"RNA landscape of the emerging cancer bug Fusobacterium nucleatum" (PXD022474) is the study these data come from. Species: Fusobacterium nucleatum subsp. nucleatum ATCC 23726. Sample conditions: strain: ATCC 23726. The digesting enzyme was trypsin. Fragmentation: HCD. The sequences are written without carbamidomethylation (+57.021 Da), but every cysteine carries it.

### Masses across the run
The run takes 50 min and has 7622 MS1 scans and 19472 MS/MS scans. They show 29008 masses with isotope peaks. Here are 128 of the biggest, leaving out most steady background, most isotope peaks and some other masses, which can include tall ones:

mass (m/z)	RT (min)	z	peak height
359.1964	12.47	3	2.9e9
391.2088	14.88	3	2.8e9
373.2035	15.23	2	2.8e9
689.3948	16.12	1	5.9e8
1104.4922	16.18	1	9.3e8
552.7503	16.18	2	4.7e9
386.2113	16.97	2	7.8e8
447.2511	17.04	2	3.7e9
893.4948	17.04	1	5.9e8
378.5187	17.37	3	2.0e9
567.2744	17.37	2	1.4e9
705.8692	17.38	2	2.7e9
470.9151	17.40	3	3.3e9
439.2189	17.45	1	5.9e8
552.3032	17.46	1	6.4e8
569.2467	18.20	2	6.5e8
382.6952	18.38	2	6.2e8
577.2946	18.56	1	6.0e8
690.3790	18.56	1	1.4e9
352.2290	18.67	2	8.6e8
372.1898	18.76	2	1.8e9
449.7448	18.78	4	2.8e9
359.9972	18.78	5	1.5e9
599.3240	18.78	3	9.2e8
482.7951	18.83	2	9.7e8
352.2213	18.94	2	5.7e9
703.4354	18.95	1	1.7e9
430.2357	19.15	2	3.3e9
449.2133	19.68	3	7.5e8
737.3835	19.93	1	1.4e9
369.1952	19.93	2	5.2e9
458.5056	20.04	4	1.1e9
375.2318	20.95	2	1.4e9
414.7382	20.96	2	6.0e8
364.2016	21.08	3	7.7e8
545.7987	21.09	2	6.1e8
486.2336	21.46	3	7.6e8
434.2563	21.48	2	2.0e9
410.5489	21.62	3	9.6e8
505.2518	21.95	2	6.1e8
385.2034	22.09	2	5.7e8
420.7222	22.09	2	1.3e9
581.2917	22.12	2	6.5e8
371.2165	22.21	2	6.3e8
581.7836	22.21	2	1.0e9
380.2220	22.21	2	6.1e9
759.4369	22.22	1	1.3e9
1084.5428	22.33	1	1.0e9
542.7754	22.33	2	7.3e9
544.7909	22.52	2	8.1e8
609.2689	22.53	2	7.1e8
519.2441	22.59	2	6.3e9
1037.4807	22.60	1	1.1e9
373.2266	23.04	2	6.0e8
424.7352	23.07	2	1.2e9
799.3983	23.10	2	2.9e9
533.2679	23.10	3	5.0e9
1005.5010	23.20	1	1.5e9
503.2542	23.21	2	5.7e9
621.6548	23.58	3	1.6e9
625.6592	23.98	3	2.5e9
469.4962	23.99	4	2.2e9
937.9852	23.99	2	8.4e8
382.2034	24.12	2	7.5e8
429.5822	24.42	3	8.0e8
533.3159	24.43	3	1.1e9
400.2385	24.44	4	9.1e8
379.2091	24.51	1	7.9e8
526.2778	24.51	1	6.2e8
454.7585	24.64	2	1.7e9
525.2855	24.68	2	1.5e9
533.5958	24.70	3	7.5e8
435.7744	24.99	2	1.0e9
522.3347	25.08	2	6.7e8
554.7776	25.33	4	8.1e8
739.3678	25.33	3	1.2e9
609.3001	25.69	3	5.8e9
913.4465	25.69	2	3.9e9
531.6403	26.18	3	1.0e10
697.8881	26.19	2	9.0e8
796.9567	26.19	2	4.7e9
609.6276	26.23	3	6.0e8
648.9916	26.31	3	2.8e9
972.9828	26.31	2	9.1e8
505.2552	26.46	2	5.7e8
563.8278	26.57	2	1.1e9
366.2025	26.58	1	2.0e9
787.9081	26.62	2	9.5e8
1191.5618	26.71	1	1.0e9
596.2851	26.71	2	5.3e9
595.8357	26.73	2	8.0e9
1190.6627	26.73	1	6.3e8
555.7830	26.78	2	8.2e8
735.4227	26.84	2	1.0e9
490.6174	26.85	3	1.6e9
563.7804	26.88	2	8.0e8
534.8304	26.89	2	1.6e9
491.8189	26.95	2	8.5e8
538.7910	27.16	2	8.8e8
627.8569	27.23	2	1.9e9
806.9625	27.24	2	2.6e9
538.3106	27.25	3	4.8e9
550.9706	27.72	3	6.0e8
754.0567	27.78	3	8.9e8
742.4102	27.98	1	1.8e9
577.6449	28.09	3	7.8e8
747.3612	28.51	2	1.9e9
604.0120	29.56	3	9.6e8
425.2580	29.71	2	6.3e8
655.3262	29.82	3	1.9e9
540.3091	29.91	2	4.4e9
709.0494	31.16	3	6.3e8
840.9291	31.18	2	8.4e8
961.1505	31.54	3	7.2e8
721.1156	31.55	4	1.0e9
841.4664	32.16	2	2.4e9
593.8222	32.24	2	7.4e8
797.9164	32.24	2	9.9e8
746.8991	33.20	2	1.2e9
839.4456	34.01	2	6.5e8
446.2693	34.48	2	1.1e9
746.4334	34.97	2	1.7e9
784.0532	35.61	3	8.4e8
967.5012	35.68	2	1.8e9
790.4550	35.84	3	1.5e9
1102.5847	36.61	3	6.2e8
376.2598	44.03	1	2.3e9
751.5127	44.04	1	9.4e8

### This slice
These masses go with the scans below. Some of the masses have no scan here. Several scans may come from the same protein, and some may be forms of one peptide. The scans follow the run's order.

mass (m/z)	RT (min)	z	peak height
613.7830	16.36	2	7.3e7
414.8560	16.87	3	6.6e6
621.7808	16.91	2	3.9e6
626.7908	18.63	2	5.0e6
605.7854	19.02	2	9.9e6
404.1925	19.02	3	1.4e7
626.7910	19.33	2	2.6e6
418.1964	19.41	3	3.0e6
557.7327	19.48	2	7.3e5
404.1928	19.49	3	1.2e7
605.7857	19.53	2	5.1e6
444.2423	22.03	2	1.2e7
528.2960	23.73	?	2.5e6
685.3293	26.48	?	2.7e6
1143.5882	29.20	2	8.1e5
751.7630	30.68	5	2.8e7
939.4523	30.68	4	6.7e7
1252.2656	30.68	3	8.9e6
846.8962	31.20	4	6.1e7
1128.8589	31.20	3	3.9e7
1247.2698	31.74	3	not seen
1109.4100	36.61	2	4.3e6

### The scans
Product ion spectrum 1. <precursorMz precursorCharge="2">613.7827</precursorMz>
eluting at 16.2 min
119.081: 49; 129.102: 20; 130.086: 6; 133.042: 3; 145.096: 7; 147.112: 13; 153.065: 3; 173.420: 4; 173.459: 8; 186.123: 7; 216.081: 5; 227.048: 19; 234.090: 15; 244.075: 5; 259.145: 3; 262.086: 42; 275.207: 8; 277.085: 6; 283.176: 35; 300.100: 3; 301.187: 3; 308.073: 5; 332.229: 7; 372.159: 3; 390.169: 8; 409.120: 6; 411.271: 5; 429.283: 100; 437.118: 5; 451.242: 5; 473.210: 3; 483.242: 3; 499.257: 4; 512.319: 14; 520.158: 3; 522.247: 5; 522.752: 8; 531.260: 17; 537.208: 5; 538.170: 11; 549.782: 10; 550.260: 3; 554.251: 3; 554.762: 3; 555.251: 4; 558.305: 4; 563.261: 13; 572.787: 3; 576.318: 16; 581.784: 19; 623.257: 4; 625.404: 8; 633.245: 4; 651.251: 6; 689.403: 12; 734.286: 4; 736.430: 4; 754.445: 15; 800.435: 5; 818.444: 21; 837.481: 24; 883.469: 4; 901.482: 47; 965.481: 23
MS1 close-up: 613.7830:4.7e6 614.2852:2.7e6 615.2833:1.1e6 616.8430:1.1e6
Putative peptide: TCM[Oxidation]ELM[Oxidation]PGKK
ID confidence: 99%
Source protein: Acetate kinase (ackA, Q8RED7)
Ions assigned: 147.11 y1, 275.21 y2, 332.23 y3, 429.28 y4, 576.32 y5, 689.40 y6, 818.44 y7, 965.48 y8, 483.24 y8++, 563.26 y9++, 262.09 b2, 409.12 b3, 538.17 b4, 651.25 b5, 129.10 y1-H2O, 130.09 y1-NH3, 411.27 y4-H2O, 512.32 y5-CH4SO, 625.40 y6-CH4SO, 754.45 y7-CH4SO, 800.44 y7-H2O, 901.48 y8-CH4SO, 451.24 y8-CH4SO++, 531.26 y9-CH4SO++, 554.25 y9-H2O++, 244.08 b2-H2O, 520.16 b4-H2O, 633.25 b5-H2O, 734.29 b6-CH4SO, 234.09 a2, 623.26 a5, 581.78 parent-CH4SO++, 186.12 int. GK, 277.09 int. M[Oxidation]E, 283.18 int. PGK, 308.07 int. CM[Oxidation], 372.16 int. M[Oxidation]EL-H2O, 390.17 int. M[Oxidation]EL, 437.12 int. CM[Oxidation]E, 537.21 int. M[Oxidation]ELM[Oxidation], 133.04 Imm-C(cam)

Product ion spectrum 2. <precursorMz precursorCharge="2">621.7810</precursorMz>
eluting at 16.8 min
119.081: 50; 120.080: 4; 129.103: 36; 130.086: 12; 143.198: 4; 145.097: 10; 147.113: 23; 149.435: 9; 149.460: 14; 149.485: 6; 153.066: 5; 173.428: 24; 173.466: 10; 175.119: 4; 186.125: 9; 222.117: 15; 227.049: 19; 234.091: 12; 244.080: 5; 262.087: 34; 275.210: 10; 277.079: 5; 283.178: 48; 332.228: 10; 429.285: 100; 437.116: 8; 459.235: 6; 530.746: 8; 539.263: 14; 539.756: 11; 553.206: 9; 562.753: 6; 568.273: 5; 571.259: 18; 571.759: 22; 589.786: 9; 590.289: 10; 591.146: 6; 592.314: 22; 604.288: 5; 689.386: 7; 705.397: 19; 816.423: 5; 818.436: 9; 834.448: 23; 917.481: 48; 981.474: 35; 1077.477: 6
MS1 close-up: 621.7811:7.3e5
Relative to scan 1, the neutral mass is about 16.00 Da heavier. The peaks in common include scan 1's b2, y1, y2, y3 and y4. Moved by the same mass, divided by the ion's charge: scan 1's y5 to 592.31, y6 to 705.40, y7 to 834.45, y8 to 981.47, y9++ to 571.26.
Putative peptide: TCM[Oxidation]ELM[Dioxidation]PGKK
ID confidence: 90%
Source protein: Acetate kinase (ackA, Q8RED7)
Ions assigned: 147.11 y1, 275.21 y2, 332.23 y3, 429.29 y4, 592.31 y5, 705.40 y6, 834.45 y7, 981.47 y8, 571.26 y9++, 262.09 b2, 129.10 y1-H2O, 130.09 y1-NH3, 816.42 y7-H2O, 917.48 y8-CH4SO, 539.26 y9-CH4SO++, 562.75 y9-NH3++, 244.08 b2-H2O, 234.09 a2, 589.79 parent-CH4SO++, 186.13 int. GK, 283.18 int. PGK, 437.12 int. CM[Oxidation]E, 571.76 y9++ iso1, 590.29 parent-CH4SO++ iso1

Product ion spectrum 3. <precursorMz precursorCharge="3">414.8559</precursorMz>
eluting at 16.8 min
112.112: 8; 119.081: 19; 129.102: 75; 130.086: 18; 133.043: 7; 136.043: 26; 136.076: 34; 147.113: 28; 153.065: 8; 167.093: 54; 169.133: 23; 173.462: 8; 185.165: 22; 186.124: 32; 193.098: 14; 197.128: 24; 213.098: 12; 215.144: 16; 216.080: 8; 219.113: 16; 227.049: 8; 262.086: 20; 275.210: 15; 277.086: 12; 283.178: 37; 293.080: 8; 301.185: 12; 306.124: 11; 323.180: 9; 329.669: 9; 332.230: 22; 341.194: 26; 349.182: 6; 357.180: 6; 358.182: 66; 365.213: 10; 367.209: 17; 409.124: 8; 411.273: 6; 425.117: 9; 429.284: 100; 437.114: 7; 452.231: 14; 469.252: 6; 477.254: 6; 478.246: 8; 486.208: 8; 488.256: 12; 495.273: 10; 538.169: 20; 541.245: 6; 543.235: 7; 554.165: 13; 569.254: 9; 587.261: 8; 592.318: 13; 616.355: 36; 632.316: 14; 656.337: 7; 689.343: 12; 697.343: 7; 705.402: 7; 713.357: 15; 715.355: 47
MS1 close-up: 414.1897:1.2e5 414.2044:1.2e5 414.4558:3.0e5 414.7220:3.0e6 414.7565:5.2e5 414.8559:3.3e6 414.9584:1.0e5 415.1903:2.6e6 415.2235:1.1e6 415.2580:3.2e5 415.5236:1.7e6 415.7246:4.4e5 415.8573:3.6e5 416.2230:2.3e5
Same neutral mass as scan 2, in a different charge state and at about the same time. The peaks in common include that scan's b2, y1, y2, y3, y4, y5 and y6.
Putative peptide: TCM[Oxidation]ELM[Dioxidation]PGKK
ID confidence: 90%
Source protein: Acetate kinase (ackA, Q8RED7)
Ions assigned: 147.11 y1, 275.21 y2, 332.23 y3, 429.28 y4, 215.14 y4++, 592.32 y5, 705.40 y6, 262.09 b2, 409.12 b3, 538.17 b4, 129.10 y1-H2O, 130.09 y1-NH3, 411.27 y4-H2O, 283.18 int. PGK, 133.04 Imm-C(cam)

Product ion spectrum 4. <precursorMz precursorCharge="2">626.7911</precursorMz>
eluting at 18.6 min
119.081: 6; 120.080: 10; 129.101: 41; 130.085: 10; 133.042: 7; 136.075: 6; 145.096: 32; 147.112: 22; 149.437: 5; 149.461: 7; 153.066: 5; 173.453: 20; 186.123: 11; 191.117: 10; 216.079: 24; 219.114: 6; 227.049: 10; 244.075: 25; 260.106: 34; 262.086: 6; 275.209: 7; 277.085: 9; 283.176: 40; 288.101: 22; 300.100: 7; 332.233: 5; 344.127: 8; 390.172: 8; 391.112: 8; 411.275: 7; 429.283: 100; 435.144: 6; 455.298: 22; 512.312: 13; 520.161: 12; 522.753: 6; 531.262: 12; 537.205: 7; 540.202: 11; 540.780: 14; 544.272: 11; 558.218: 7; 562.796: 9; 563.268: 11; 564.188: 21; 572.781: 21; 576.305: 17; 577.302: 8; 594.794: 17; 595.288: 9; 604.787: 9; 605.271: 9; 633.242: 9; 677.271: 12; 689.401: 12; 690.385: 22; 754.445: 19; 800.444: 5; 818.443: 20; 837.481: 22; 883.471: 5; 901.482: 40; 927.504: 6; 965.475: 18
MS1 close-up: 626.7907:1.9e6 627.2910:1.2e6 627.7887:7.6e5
Relative to scan 1, the neutral mass is about 26.02 Da heavier. Shared peaks include scan 1's y1, y2, y3, y4, y6 and y7. Moved by the same mass: scan 1's b3 to 435.14, b4 to 564.19, b5 to 677.27.
Putative peptide: [Acetyl]-TCMELM[Oxidation]PGKK
ID confidence: 75%
Source protein: Acetate kinase (ackA, Q8RED7), if the peptide is right
Ions assigned: 147.11 y1, 275.21 y2, 332.23 y3, 429.28 y4, 689.40 y6, 818.44 y7, 435.14 b3, 564.19 b4, 677.27 b5, 129.10 y1-H2O, 130.09 y1-NH3, 411.28 y4-H2O, 754.45 y7-CH4SO, 800.44 y7-H2O, 594.79 parent-CH4SO++, 283.18 int. PGK, 390.17 int. ELM[Oxidation], 133.04 Imm-C(cam)

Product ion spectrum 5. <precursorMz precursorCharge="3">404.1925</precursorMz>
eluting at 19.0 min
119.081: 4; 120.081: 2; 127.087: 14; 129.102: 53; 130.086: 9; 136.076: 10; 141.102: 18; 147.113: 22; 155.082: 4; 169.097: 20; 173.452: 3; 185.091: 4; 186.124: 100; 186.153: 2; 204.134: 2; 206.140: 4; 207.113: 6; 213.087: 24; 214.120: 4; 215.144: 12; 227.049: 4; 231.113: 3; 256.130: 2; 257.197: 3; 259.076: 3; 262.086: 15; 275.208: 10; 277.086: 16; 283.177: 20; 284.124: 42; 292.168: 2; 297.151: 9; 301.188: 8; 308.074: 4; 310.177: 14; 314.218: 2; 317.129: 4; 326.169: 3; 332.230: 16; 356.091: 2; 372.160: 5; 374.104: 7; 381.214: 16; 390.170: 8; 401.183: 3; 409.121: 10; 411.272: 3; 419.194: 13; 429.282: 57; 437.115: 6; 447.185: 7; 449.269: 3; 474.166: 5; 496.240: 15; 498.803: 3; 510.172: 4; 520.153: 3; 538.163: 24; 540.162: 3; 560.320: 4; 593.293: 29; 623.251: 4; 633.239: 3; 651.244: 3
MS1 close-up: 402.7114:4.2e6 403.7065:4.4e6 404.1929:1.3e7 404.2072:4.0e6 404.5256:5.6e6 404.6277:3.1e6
Relative to scan 1, the neutral mass is about 16.00 Da lighter. Recurring here: scan 1's b2, b3, b4, b5, y1, y2, y3 and y4. Moved by the same mass: scan 1's y5 to 560.32.
Putative peptide: TCM[Oxidation]ELMPGKK
ID confidence: 99%
Source protein: Acetate kinase (ackA, Q8RED7)
Ions assigned: 147.11 y1, 275.21 y2, 332.23 y3, 429.28 y4, 215.14 y4++, 560.32 y5, 262.09 b2, 409.12 b3, 538.16 b4, 651.24 b5, 129.10 y1-H2O, 130.09 y1-NH3, 257.20 y2-H2O, 314.22 y3-H2O, 411.27 y4-H2O, 474.17 b4-CH4SO, 520.15 b4-H2O, 633.24 b5-H2O, 510.17 a4, 623.25 a5, 283.18 int. PGK, 372.16 int. M[Oxidation]EL-H2O, 390.17 int. M[Oxidation]EL, 437.12 int. CM[Oxidation]E

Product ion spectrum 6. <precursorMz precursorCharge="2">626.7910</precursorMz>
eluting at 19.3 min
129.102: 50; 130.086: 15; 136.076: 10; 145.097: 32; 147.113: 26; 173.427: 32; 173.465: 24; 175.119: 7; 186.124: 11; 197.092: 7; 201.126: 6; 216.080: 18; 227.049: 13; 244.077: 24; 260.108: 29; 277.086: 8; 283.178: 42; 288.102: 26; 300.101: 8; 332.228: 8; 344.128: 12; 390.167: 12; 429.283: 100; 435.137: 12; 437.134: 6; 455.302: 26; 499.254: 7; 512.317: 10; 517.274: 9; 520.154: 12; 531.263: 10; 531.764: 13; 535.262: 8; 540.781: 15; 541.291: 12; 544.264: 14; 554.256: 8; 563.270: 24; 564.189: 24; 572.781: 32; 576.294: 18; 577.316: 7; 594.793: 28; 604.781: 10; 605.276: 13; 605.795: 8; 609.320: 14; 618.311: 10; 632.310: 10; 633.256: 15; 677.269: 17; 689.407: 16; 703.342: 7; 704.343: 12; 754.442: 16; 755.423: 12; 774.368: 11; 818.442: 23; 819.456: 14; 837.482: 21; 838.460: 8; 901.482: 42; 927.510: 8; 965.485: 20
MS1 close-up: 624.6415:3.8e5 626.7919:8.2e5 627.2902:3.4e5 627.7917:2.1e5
Relative to scan 1, the neutral mass is about 26.02 Da heavier. The peaks in common include that scan's y1, y3, y4, y6 and y7. Shifted by that mass: that scan's b3 to 435.14, b4 to 564.19, b5 to 677.27.
Putative peptide: [Acetyl]-TCMELM[Oxidation]PGKK
ID confidence: 90%
Source protein: Acetate kinase (ackA, Q8RED7)
Ions assigned: 147.11 y1, 332.23 y3, 429.28 y4, 689.41 y6, 818.44 y7, 435.14 b3, 564.19 b4, 677.27 b5, 129.10 y1-H2O, 130.09 y1-NH3, 512.32 y5-CH4SO, 594.79 parent-CH4SO++, 283.18 int. PGK

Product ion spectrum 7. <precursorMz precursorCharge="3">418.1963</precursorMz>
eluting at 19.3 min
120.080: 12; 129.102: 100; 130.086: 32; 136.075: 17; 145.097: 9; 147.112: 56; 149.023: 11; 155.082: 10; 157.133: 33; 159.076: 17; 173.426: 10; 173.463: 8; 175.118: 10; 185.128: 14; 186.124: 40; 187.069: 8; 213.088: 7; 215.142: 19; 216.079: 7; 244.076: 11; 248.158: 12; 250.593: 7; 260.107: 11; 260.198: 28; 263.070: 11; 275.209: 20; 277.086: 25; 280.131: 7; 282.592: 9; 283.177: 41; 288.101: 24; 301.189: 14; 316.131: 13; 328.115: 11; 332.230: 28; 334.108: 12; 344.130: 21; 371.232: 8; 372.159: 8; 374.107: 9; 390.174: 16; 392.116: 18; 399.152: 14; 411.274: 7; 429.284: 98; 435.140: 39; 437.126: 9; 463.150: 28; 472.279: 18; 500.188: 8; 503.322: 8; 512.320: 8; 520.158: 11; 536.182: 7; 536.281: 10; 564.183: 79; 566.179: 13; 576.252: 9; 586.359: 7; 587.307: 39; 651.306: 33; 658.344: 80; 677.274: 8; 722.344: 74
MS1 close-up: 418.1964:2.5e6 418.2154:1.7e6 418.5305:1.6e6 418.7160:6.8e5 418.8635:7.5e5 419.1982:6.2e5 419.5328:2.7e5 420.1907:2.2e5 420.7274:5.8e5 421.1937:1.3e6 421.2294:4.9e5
Same neutral mass as scan 6, in a different charge state and at about the same time. Recurring here: scan 6's b3, b4, b5, y1, y3 and y4.
Putative peptide: [Acetyl]-TCMELM[Oxidation]PGKK
ID confidence: 90%
Source protein: Acetate kinase (ackA, Q8RED7)
Ions assigned: 147.11 y1, 275.21 y2, 332.23 y3, 429.28 y4, 215.14 y4++, 435.14 b3, 564.18 b4, 677.27 b5, 129.10 y1-H2O, 130.09 y1-NH3, 411.27 y4-H2O, 512.32 y5-CH4SO, 283.18 int. PGK, 372.16 int. ELM[Oxidation]-H2O, 390.17 int. ELM[Oxidation]

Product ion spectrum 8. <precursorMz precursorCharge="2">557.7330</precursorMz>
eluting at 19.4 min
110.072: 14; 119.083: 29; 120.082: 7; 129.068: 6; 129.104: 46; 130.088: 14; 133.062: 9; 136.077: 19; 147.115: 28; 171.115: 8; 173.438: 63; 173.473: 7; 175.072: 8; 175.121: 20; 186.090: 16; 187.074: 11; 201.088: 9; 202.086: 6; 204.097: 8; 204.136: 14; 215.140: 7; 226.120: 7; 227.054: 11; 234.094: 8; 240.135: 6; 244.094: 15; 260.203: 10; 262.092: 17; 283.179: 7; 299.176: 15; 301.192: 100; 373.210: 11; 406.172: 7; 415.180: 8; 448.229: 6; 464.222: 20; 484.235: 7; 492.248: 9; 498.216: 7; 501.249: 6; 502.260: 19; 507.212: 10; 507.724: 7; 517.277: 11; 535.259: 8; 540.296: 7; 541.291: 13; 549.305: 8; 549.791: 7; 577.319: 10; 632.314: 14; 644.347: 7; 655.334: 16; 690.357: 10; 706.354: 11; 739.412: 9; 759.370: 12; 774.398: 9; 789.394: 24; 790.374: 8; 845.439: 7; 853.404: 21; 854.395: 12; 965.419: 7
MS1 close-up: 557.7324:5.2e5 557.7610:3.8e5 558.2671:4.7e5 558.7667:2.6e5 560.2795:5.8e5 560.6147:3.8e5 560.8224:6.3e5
Against scan 3, the neutral mass is about 128.09 Da lighter. Shared peaks include scan 3's b2 and y1. Moved by the same mass: scan 3's y3 to 204.14 (y2 here), y4 to 301.19 (y3 here), y5 to 464.22 (y4 here).
Putative peptide: TCM[Oxidation]ELM[Dioxidation]PGK
ID confidence: 90%
Source protein: Acetate kinase (ackA, Q8RED7)
Ions assigned: 147.12 y1, 204.14 y2, 301.19 y3, 464.22 y4, 706.35 y6, 507.21 y8++, 262.09 b2, 129.10 y1-H2O, 130.09 y1-NH3, 283.18 y3-H2O, 789.39 y7-CH4SO, 498.22 y8-H2O++, 234.09 a2

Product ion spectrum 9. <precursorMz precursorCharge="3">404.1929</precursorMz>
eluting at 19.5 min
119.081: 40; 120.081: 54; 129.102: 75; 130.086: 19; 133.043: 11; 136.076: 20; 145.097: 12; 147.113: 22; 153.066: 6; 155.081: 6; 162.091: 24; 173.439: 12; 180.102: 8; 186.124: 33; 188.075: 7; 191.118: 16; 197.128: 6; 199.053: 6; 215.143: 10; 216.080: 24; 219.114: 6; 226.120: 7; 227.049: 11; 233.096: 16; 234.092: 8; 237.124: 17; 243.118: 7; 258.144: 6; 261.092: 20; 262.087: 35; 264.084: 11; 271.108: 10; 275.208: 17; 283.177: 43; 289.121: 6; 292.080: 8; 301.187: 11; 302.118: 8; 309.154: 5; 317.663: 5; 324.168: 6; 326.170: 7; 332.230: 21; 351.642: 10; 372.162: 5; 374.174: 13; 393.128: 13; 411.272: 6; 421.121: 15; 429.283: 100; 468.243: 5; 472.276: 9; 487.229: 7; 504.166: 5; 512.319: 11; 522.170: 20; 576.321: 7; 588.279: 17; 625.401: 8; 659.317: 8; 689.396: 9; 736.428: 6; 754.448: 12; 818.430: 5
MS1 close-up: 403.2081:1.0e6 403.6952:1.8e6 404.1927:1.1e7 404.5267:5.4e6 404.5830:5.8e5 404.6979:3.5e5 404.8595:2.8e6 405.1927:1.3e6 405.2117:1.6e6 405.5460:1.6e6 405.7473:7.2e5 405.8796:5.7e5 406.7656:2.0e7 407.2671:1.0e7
The same precursor as scan 5. A modification may sit on another residue here, which would move the fragments between the two sites. Shared peaks include that scan's b2, y1, y2, y3, y4 and y4++.
Putative peptide: TCMELM[Oxidation]PGKK
ID confidence: 99%
Source protein: Acetate kinase (ackA, Q8RED7)
Ions assigned: 147.11 y1, 275.21 y2, 332.23 y3, 429.28 y4, 215.14 y4++, 576.32 y5, 689.40 y6, 818.43 y7, 262.09 b2, 393.13 b3, 522.17 b4, 129.10 y1-H2O, 130.09 y1-NH3, 411.27 y4-H2O, 512.32 y5-CH4SO, 625.40 y6-CH4SO, 754.45 y7-CH4SO, 504.17 b4-H2O, 234.09 a2, 283.18 int. PGK, 302.12 int. M[Oxidation]PG, 374.17 int. MEL, 421.12 int. CME, 133.04 Imm-C(cam)

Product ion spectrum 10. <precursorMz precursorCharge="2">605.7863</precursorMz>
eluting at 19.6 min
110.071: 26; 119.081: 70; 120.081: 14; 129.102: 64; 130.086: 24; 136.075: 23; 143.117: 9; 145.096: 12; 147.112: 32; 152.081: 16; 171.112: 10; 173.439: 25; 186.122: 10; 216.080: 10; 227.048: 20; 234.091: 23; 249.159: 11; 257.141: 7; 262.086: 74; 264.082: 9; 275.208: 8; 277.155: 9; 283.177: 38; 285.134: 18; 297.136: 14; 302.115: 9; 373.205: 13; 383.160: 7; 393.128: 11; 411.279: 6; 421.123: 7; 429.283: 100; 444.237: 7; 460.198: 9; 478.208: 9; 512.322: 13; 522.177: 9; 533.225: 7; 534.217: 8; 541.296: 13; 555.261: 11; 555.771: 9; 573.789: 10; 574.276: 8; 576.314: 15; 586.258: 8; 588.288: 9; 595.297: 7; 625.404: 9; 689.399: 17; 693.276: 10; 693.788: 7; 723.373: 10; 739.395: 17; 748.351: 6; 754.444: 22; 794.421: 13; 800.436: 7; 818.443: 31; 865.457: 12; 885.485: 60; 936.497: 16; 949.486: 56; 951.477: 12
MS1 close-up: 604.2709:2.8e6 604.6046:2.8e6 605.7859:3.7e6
The same neutral mass as scan 9, at another charge and at about the same time. Recurring here: that scan's b3, b4, y1, y2, y4, y5, y6 and y7.
Putative peptide: TCMELM[Oxidation]PGKK
ID confidence: 99%
Source protein: Acetate kinase (ackA, Q8RED7)
Ions assigned: 147.11 y1, 275.21 y2, 429.28 y4, 576.31 y5, 689.40 y6, 818.44 y7, 949.49 y8, 555.26 y9++, 262.09 b2, 393.13 b3, 522.18 b4, 129.10 y1-H2O, 130.09 y1-NH3, 512.32 y5-CH4SO, 625.40 y6-CH4SO, 754.44 y7-CH4SO, 800.44 y7-H2O, 885.49 y8-CH4SO, 234.09 a2, 573.79 parent-CH4SO++, 283.18 int. PGK, 302.12 int. M[Oxidation]PG, 421.12 int. CME

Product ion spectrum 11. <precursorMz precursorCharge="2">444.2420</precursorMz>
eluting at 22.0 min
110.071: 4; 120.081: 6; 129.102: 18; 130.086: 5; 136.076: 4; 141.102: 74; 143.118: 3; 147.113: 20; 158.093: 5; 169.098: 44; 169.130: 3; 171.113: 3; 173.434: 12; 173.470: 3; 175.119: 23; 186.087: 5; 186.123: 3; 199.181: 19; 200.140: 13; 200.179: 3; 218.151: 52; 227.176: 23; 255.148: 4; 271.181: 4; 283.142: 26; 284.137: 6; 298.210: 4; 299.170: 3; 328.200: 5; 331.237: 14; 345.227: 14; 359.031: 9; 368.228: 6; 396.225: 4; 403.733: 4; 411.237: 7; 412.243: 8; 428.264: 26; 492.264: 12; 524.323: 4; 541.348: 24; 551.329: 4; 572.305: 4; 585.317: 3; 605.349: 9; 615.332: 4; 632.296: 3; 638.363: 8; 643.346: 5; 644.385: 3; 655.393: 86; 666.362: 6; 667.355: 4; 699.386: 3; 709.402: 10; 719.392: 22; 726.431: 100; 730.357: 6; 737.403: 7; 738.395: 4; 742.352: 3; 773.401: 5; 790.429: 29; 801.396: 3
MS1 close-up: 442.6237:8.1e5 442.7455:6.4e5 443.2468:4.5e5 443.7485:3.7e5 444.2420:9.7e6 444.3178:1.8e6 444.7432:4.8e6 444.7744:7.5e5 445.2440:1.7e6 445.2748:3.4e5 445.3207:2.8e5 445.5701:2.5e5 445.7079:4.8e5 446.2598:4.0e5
Putative peptide: PANLM[Oxidation]GIR
ID confidence: 99%
Source protein: Acetate kinase (ackA, Q8RED7)
Ions assigned: 175.12 y1, 345.23 y3, 492.26 y4, 605.35 y5, 719.39 y6, 790.43 y7, 169.10 b2, 283.14 b3, 396.23 b4, 158.09 y1-NH3, 271.18 y2-NH3, 328.20 y3-NH3, 428.26 y4-CH4SO, 541.35 y5-CH4SO, 655.39 y6-CH4SO, 726.43 y7-CH4SO, 773.40 y7-NH3, 141.10 a2, 255.15 a3, 368.23 a4, 412.24 parent-CH4SO++

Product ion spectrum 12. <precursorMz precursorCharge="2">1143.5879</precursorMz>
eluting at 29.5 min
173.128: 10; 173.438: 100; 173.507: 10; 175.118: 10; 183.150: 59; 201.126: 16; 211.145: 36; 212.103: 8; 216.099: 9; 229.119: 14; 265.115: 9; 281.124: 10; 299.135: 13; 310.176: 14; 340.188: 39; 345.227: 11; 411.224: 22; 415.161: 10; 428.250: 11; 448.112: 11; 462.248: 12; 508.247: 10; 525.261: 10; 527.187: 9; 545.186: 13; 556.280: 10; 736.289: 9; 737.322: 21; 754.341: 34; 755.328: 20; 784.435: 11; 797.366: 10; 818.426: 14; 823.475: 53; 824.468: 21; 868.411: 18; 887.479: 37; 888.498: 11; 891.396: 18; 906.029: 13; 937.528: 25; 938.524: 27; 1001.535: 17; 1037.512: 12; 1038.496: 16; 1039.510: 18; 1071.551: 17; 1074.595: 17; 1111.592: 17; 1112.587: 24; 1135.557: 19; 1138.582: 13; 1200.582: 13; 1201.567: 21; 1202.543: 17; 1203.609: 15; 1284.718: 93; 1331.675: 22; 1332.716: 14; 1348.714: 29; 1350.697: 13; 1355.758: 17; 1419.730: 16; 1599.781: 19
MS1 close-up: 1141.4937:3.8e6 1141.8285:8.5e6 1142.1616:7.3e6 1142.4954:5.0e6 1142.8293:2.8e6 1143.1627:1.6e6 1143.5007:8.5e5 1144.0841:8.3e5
Putative peptide: [Delta:H(2)C(2)]-AIEANNDLAPLHNPANLM[Oxidation]GIR
ID confidence: 85%
Source protein: Acetate kinase (ackA, Q8RED7)
Ions assigned: 175.12 y1, 345.23 y3, 887.48 y8, 1001.54 y9, 1138.58 y10, 1348.71 y12, 1419.73 y13, 211.15 b2, 340.19 b3, 411.22 b4, 525.26 b5, 754.34 b7, 937.53 y9-CH4SO, 1284.72 y12-CH4SO, 1331.68 y12-NH3, 1355.76 y13-CH4SO, 508.25 b5-NH3, 737.32 b7-NH3, 183.15 a2, 1111.59 parent-CH4SO++, 415.16 int. ANND, 462.25 int. PLHN, 938.52 y9-CH4SO iso1

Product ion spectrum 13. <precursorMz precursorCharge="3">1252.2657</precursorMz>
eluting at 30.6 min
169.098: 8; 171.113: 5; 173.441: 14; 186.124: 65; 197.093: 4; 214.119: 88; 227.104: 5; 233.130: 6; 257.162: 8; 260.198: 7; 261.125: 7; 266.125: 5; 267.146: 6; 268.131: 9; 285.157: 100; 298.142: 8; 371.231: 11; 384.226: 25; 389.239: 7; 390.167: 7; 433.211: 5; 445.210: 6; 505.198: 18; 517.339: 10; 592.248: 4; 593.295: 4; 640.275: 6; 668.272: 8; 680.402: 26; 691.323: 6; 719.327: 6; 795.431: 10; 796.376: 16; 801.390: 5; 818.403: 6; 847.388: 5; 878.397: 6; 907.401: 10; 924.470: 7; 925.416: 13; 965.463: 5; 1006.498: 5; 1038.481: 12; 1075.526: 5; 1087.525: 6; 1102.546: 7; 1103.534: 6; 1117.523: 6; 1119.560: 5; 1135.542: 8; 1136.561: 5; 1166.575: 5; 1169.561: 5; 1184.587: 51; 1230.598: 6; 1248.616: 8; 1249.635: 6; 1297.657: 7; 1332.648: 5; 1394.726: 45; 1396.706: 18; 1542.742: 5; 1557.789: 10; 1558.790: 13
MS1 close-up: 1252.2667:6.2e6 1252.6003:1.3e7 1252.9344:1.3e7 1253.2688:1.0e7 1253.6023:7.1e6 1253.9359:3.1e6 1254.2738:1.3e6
Putative peptide: NVAVFDTAFHQTM[Oxidation]KPEAFM[Oxidation]YPLPYEDYKELK
ID confidence: 99%
Source protein: Acetate kinase (ackA, Q8RED7)
Ions assigned: 260.20 y2, 389.24 y3, 517.34 y4, 680.40 y5, 795.43 y6, 924.47 y7, 1087.53 y8, 1184.59 y9, 1297.66 y10, 1394.73 y11, 1557.79 y12, 214.12 b2, 285.16 b3, 384.23 b4, 818.40 b8, 1102.55 b10, 1230.60 b11, 371.23 y3-H2O, 1166.58 y9-H2O, 197.09 b2-NH3, 267.15 b3-H2O, 268.13 b3-NH3, 801.39 b8-NH3, 186.12 a2, 257.16 a3, 171.11 int. VA, 227.10 int. PE, 233.13 int. YP-CO, 261.13 int. YP, 266.13 int. HQ, 298.14 int. PEA, 390.17 int. PYE, 433.21 int. AVFD, 445.21 int. PEAF, 505.20 int. PYED, 592.25 int. PEAFM[Oxidation], 1558.79 y12 iso1

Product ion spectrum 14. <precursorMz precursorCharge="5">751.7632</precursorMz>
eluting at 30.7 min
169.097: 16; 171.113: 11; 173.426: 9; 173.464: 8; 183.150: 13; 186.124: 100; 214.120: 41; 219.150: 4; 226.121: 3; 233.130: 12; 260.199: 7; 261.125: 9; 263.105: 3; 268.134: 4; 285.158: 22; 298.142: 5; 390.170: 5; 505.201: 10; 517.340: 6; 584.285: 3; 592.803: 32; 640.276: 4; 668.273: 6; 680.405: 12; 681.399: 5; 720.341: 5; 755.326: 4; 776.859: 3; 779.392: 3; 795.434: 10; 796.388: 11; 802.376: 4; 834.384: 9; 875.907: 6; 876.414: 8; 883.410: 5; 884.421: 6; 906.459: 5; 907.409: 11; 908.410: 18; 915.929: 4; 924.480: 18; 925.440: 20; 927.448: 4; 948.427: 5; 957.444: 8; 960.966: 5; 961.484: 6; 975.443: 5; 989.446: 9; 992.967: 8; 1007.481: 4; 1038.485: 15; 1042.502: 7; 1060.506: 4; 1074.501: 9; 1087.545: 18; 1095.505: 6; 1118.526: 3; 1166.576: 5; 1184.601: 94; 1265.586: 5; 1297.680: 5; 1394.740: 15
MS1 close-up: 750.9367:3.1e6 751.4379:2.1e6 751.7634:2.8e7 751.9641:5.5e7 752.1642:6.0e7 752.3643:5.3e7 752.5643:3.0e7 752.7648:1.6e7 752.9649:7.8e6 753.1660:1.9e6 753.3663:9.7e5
Same neutral mass as scan 13, in a different charge state and at about the same time. The peaks in common include scan 13's y4, y5, y6, y7, y8, y9, y10 and y11.
Putative peptide: NVAVFDTAFHQTM[Oxidation]KPEAFM[Oxidation]YPLPYEDYKELK
ID confidence: 90%
Source protein: Acetate kinase (ackA, Q8RED7)
Ions assigned: 260.20 y2, 517.34 y4, 680.41 y5, 795.43 y6, 924.48 y7, 1087.55 y8, 1184.60 y9, 592.80 y9++, 1297.68 y10, 1394.74 y11, 779.39 y12++, 214.12 b2, 285.16 b3, 906.46 y7-H2O, 1166.58 y9-H2O, 584.29 y9-NH3++, 268.13 b3-NH3, 186.12 a2, 171.11 int. VA, 233.13 int. YP-CO, 261.13 int. YP, 263.11 int. FD, 298.14 int. PEA, 390.17 int. PYE, 505.20 int. PYED

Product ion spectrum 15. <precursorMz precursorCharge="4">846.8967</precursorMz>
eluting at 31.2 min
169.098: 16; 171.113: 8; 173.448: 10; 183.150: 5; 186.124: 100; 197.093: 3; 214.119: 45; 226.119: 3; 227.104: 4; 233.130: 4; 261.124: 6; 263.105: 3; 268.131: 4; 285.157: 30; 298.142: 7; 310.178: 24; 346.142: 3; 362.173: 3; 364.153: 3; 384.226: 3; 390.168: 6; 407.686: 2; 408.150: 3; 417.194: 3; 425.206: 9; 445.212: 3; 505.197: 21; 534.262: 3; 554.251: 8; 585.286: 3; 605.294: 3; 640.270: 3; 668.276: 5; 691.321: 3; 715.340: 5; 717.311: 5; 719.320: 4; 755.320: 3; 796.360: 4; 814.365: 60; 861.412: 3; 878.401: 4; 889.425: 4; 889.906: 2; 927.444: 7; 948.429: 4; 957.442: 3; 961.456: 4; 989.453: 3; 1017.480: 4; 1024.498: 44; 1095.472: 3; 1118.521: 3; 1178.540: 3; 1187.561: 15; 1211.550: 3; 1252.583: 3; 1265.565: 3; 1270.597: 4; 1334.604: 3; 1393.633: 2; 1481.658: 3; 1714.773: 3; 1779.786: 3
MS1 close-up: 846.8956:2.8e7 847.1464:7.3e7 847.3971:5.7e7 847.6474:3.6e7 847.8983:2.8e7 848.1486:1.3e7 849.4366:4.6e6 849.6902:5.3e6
Against scan 13, the neutral mass is about 370.22 Da lighter. Recurring here: that scan's b2, b3 and b4. Moved by the same mass: that scan's y5 to 310.18 (y2 here), y6 to 425.21 (y3 here), y7 to 554.25 (y4 here), y8 to 717.31 (y5 here), y9 to 814.37 (y6 here).
Putative peptide: NVAVFDTAFHQTM[Oxidation]KPEAFM[Oxidation]YPLPYEDYK
ID confidence: 99%
Source protein: Acetate kinase (ackA, Q8RED7)
Ions assigned: 310.18 y2, 425.21 y3, 554.25 y4, 717.31 y5, 814.37 y6, 407.69 y6++, 927.44 y7, 1024.50 y8, 1187.56 y9, 1334.60 y10, 889.91 y14++, 214.12 b2, 285.16 b3, 384.23 b4, 796.36 y6-H2O, 585.29 y9-H2O++, 1270.60 y10-CH4SO, 197.09 b2-NH3, 268.13 b3-NH3, 1017.48 b18-NH3++, 186.12 a2, 171.11 int. VA, 227.10 int. PE, 233.13 int. YP-CO, 261.12 int. YP, 263.11 int. FD, 298.14 int. PEA, 346.14 int. FDT-H2O, 362.17 int. VFD, 364.15 int. FDT, 390.17 int. PYE, 445.21 int. PEAF, 505.20 int. PYED

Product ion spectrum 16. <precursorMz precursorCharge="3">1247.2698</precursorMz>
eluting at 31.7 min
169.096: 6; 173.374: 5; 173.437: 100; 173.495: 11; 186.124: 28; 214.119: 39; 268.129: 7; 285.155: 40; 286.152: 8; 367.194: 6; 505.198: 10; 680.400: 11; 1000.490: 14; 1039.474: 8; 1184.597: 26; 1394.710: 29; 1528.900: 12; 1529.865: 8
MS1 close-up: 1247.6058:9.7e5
Putative peptide: NVAVFDTAFHQTM[Oxidation]KPEAFMYPLPYEDYKELK via the M+1 peak
ID confidence: 35%
Lower-ranked matches: NVAVFDTAFHQTMKPEAFM[Oxidation]YPLPYEDYKELK via the M+1 peak (25%)
Localization is not certain.
Source protein: Acetate kinase (ackA, Q8RED7), if the peptide is right
Ions assigned for the first candidate: 680.40 y5, 1184.60 y9, 1394.71 y11, 214.12 b2, 285.16 b3, 268.13 b3-NH3, 367.19 b4-NH3, 186.12 a2

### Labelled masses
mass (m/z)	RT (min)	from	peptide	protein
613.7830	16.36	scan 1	TCM[Oxidation]ELM[Oxidation]PGKK	ackA
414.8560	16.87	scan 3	TCM[Oxidation]ELM[Dioxidation]PGKK	ackA
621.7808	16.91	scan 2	TCM[Oxidation]ELM[Dioxidation]PGKK	ackA
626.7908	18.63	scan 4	[Acetyl]-TCMELM[Oxidation]PGKK (uncertain)	ackA, if the peptide is right
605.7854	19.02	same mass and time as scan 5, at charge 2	TCM[Oxidation]ELMPGKK	ackA
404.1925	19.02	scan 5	TCM[Oxidation]ELMPGKK	ackA
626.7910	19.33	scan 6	[Acetyl]-TCMELM[Oxidation]PGKK	ackA
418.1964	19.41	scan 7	[Acetyl]-TCMELM[Oxidation]PGKK	ackA
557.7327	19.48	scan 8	TCM[Oxidation]ELM[Dioxidation]PGK	ackA
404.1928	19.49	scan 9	TCMELM[Oxidation]PGKK	ackA
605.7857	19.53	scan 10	TCMELM[Oxidation]PGKK	ackA
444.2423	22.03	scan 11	PANLM[Oxidation]GIR	ackA
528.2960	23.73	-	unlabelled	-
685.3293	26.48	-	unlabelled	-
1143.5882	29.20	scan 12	[Delta:H(2)C(2)]-AIEANNDLAPLHNPANLM[Oxidation]GIR	ackA
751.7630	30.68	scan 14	NVAVFDTAFHQTM[Oxidation]KPEAFM[Oxidation]YPLPYEDYKELK	ackA
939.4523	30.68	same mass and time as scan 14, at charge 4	NVAVFDTAFHQTM[Oxidation]KPEAFM[Oxidation]YPLPYEDYKELK	ackA
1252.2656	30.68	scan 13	NVAVFDTAFHQTM[Oxidation]KPEAFM[Oxidation]YPLPYEDYKELK	ackA
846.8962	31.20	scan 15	NVAVFDTAFHQTM[Oxidation]KPEAFM[Oxidation]YPLPYEDYK	ackA
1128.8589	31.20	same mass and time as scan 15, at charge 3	NVAVFDTAFHQTM[Oxidation]KPEAFM[Oxidation]YPLPYEDYK	ackA
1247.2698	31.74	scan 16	NVAVFDTAFHQTM[Oxidation]KPEAFMYPLPYEDYKELK via the M+1 peak (only a guess)	ackA, if the peptide is right
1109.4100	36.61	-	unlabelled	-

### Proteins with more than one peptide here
- Scans 1, 2, 3, 5, 6, 7, 8, 9, 10, 11, 12, 13, 14 and 15: 6 peptides of Acetate kinase (ackA, Q8RED7). These scans cover residues 113-174 of its 398 residues. Scans 4 and 16 may belong here too.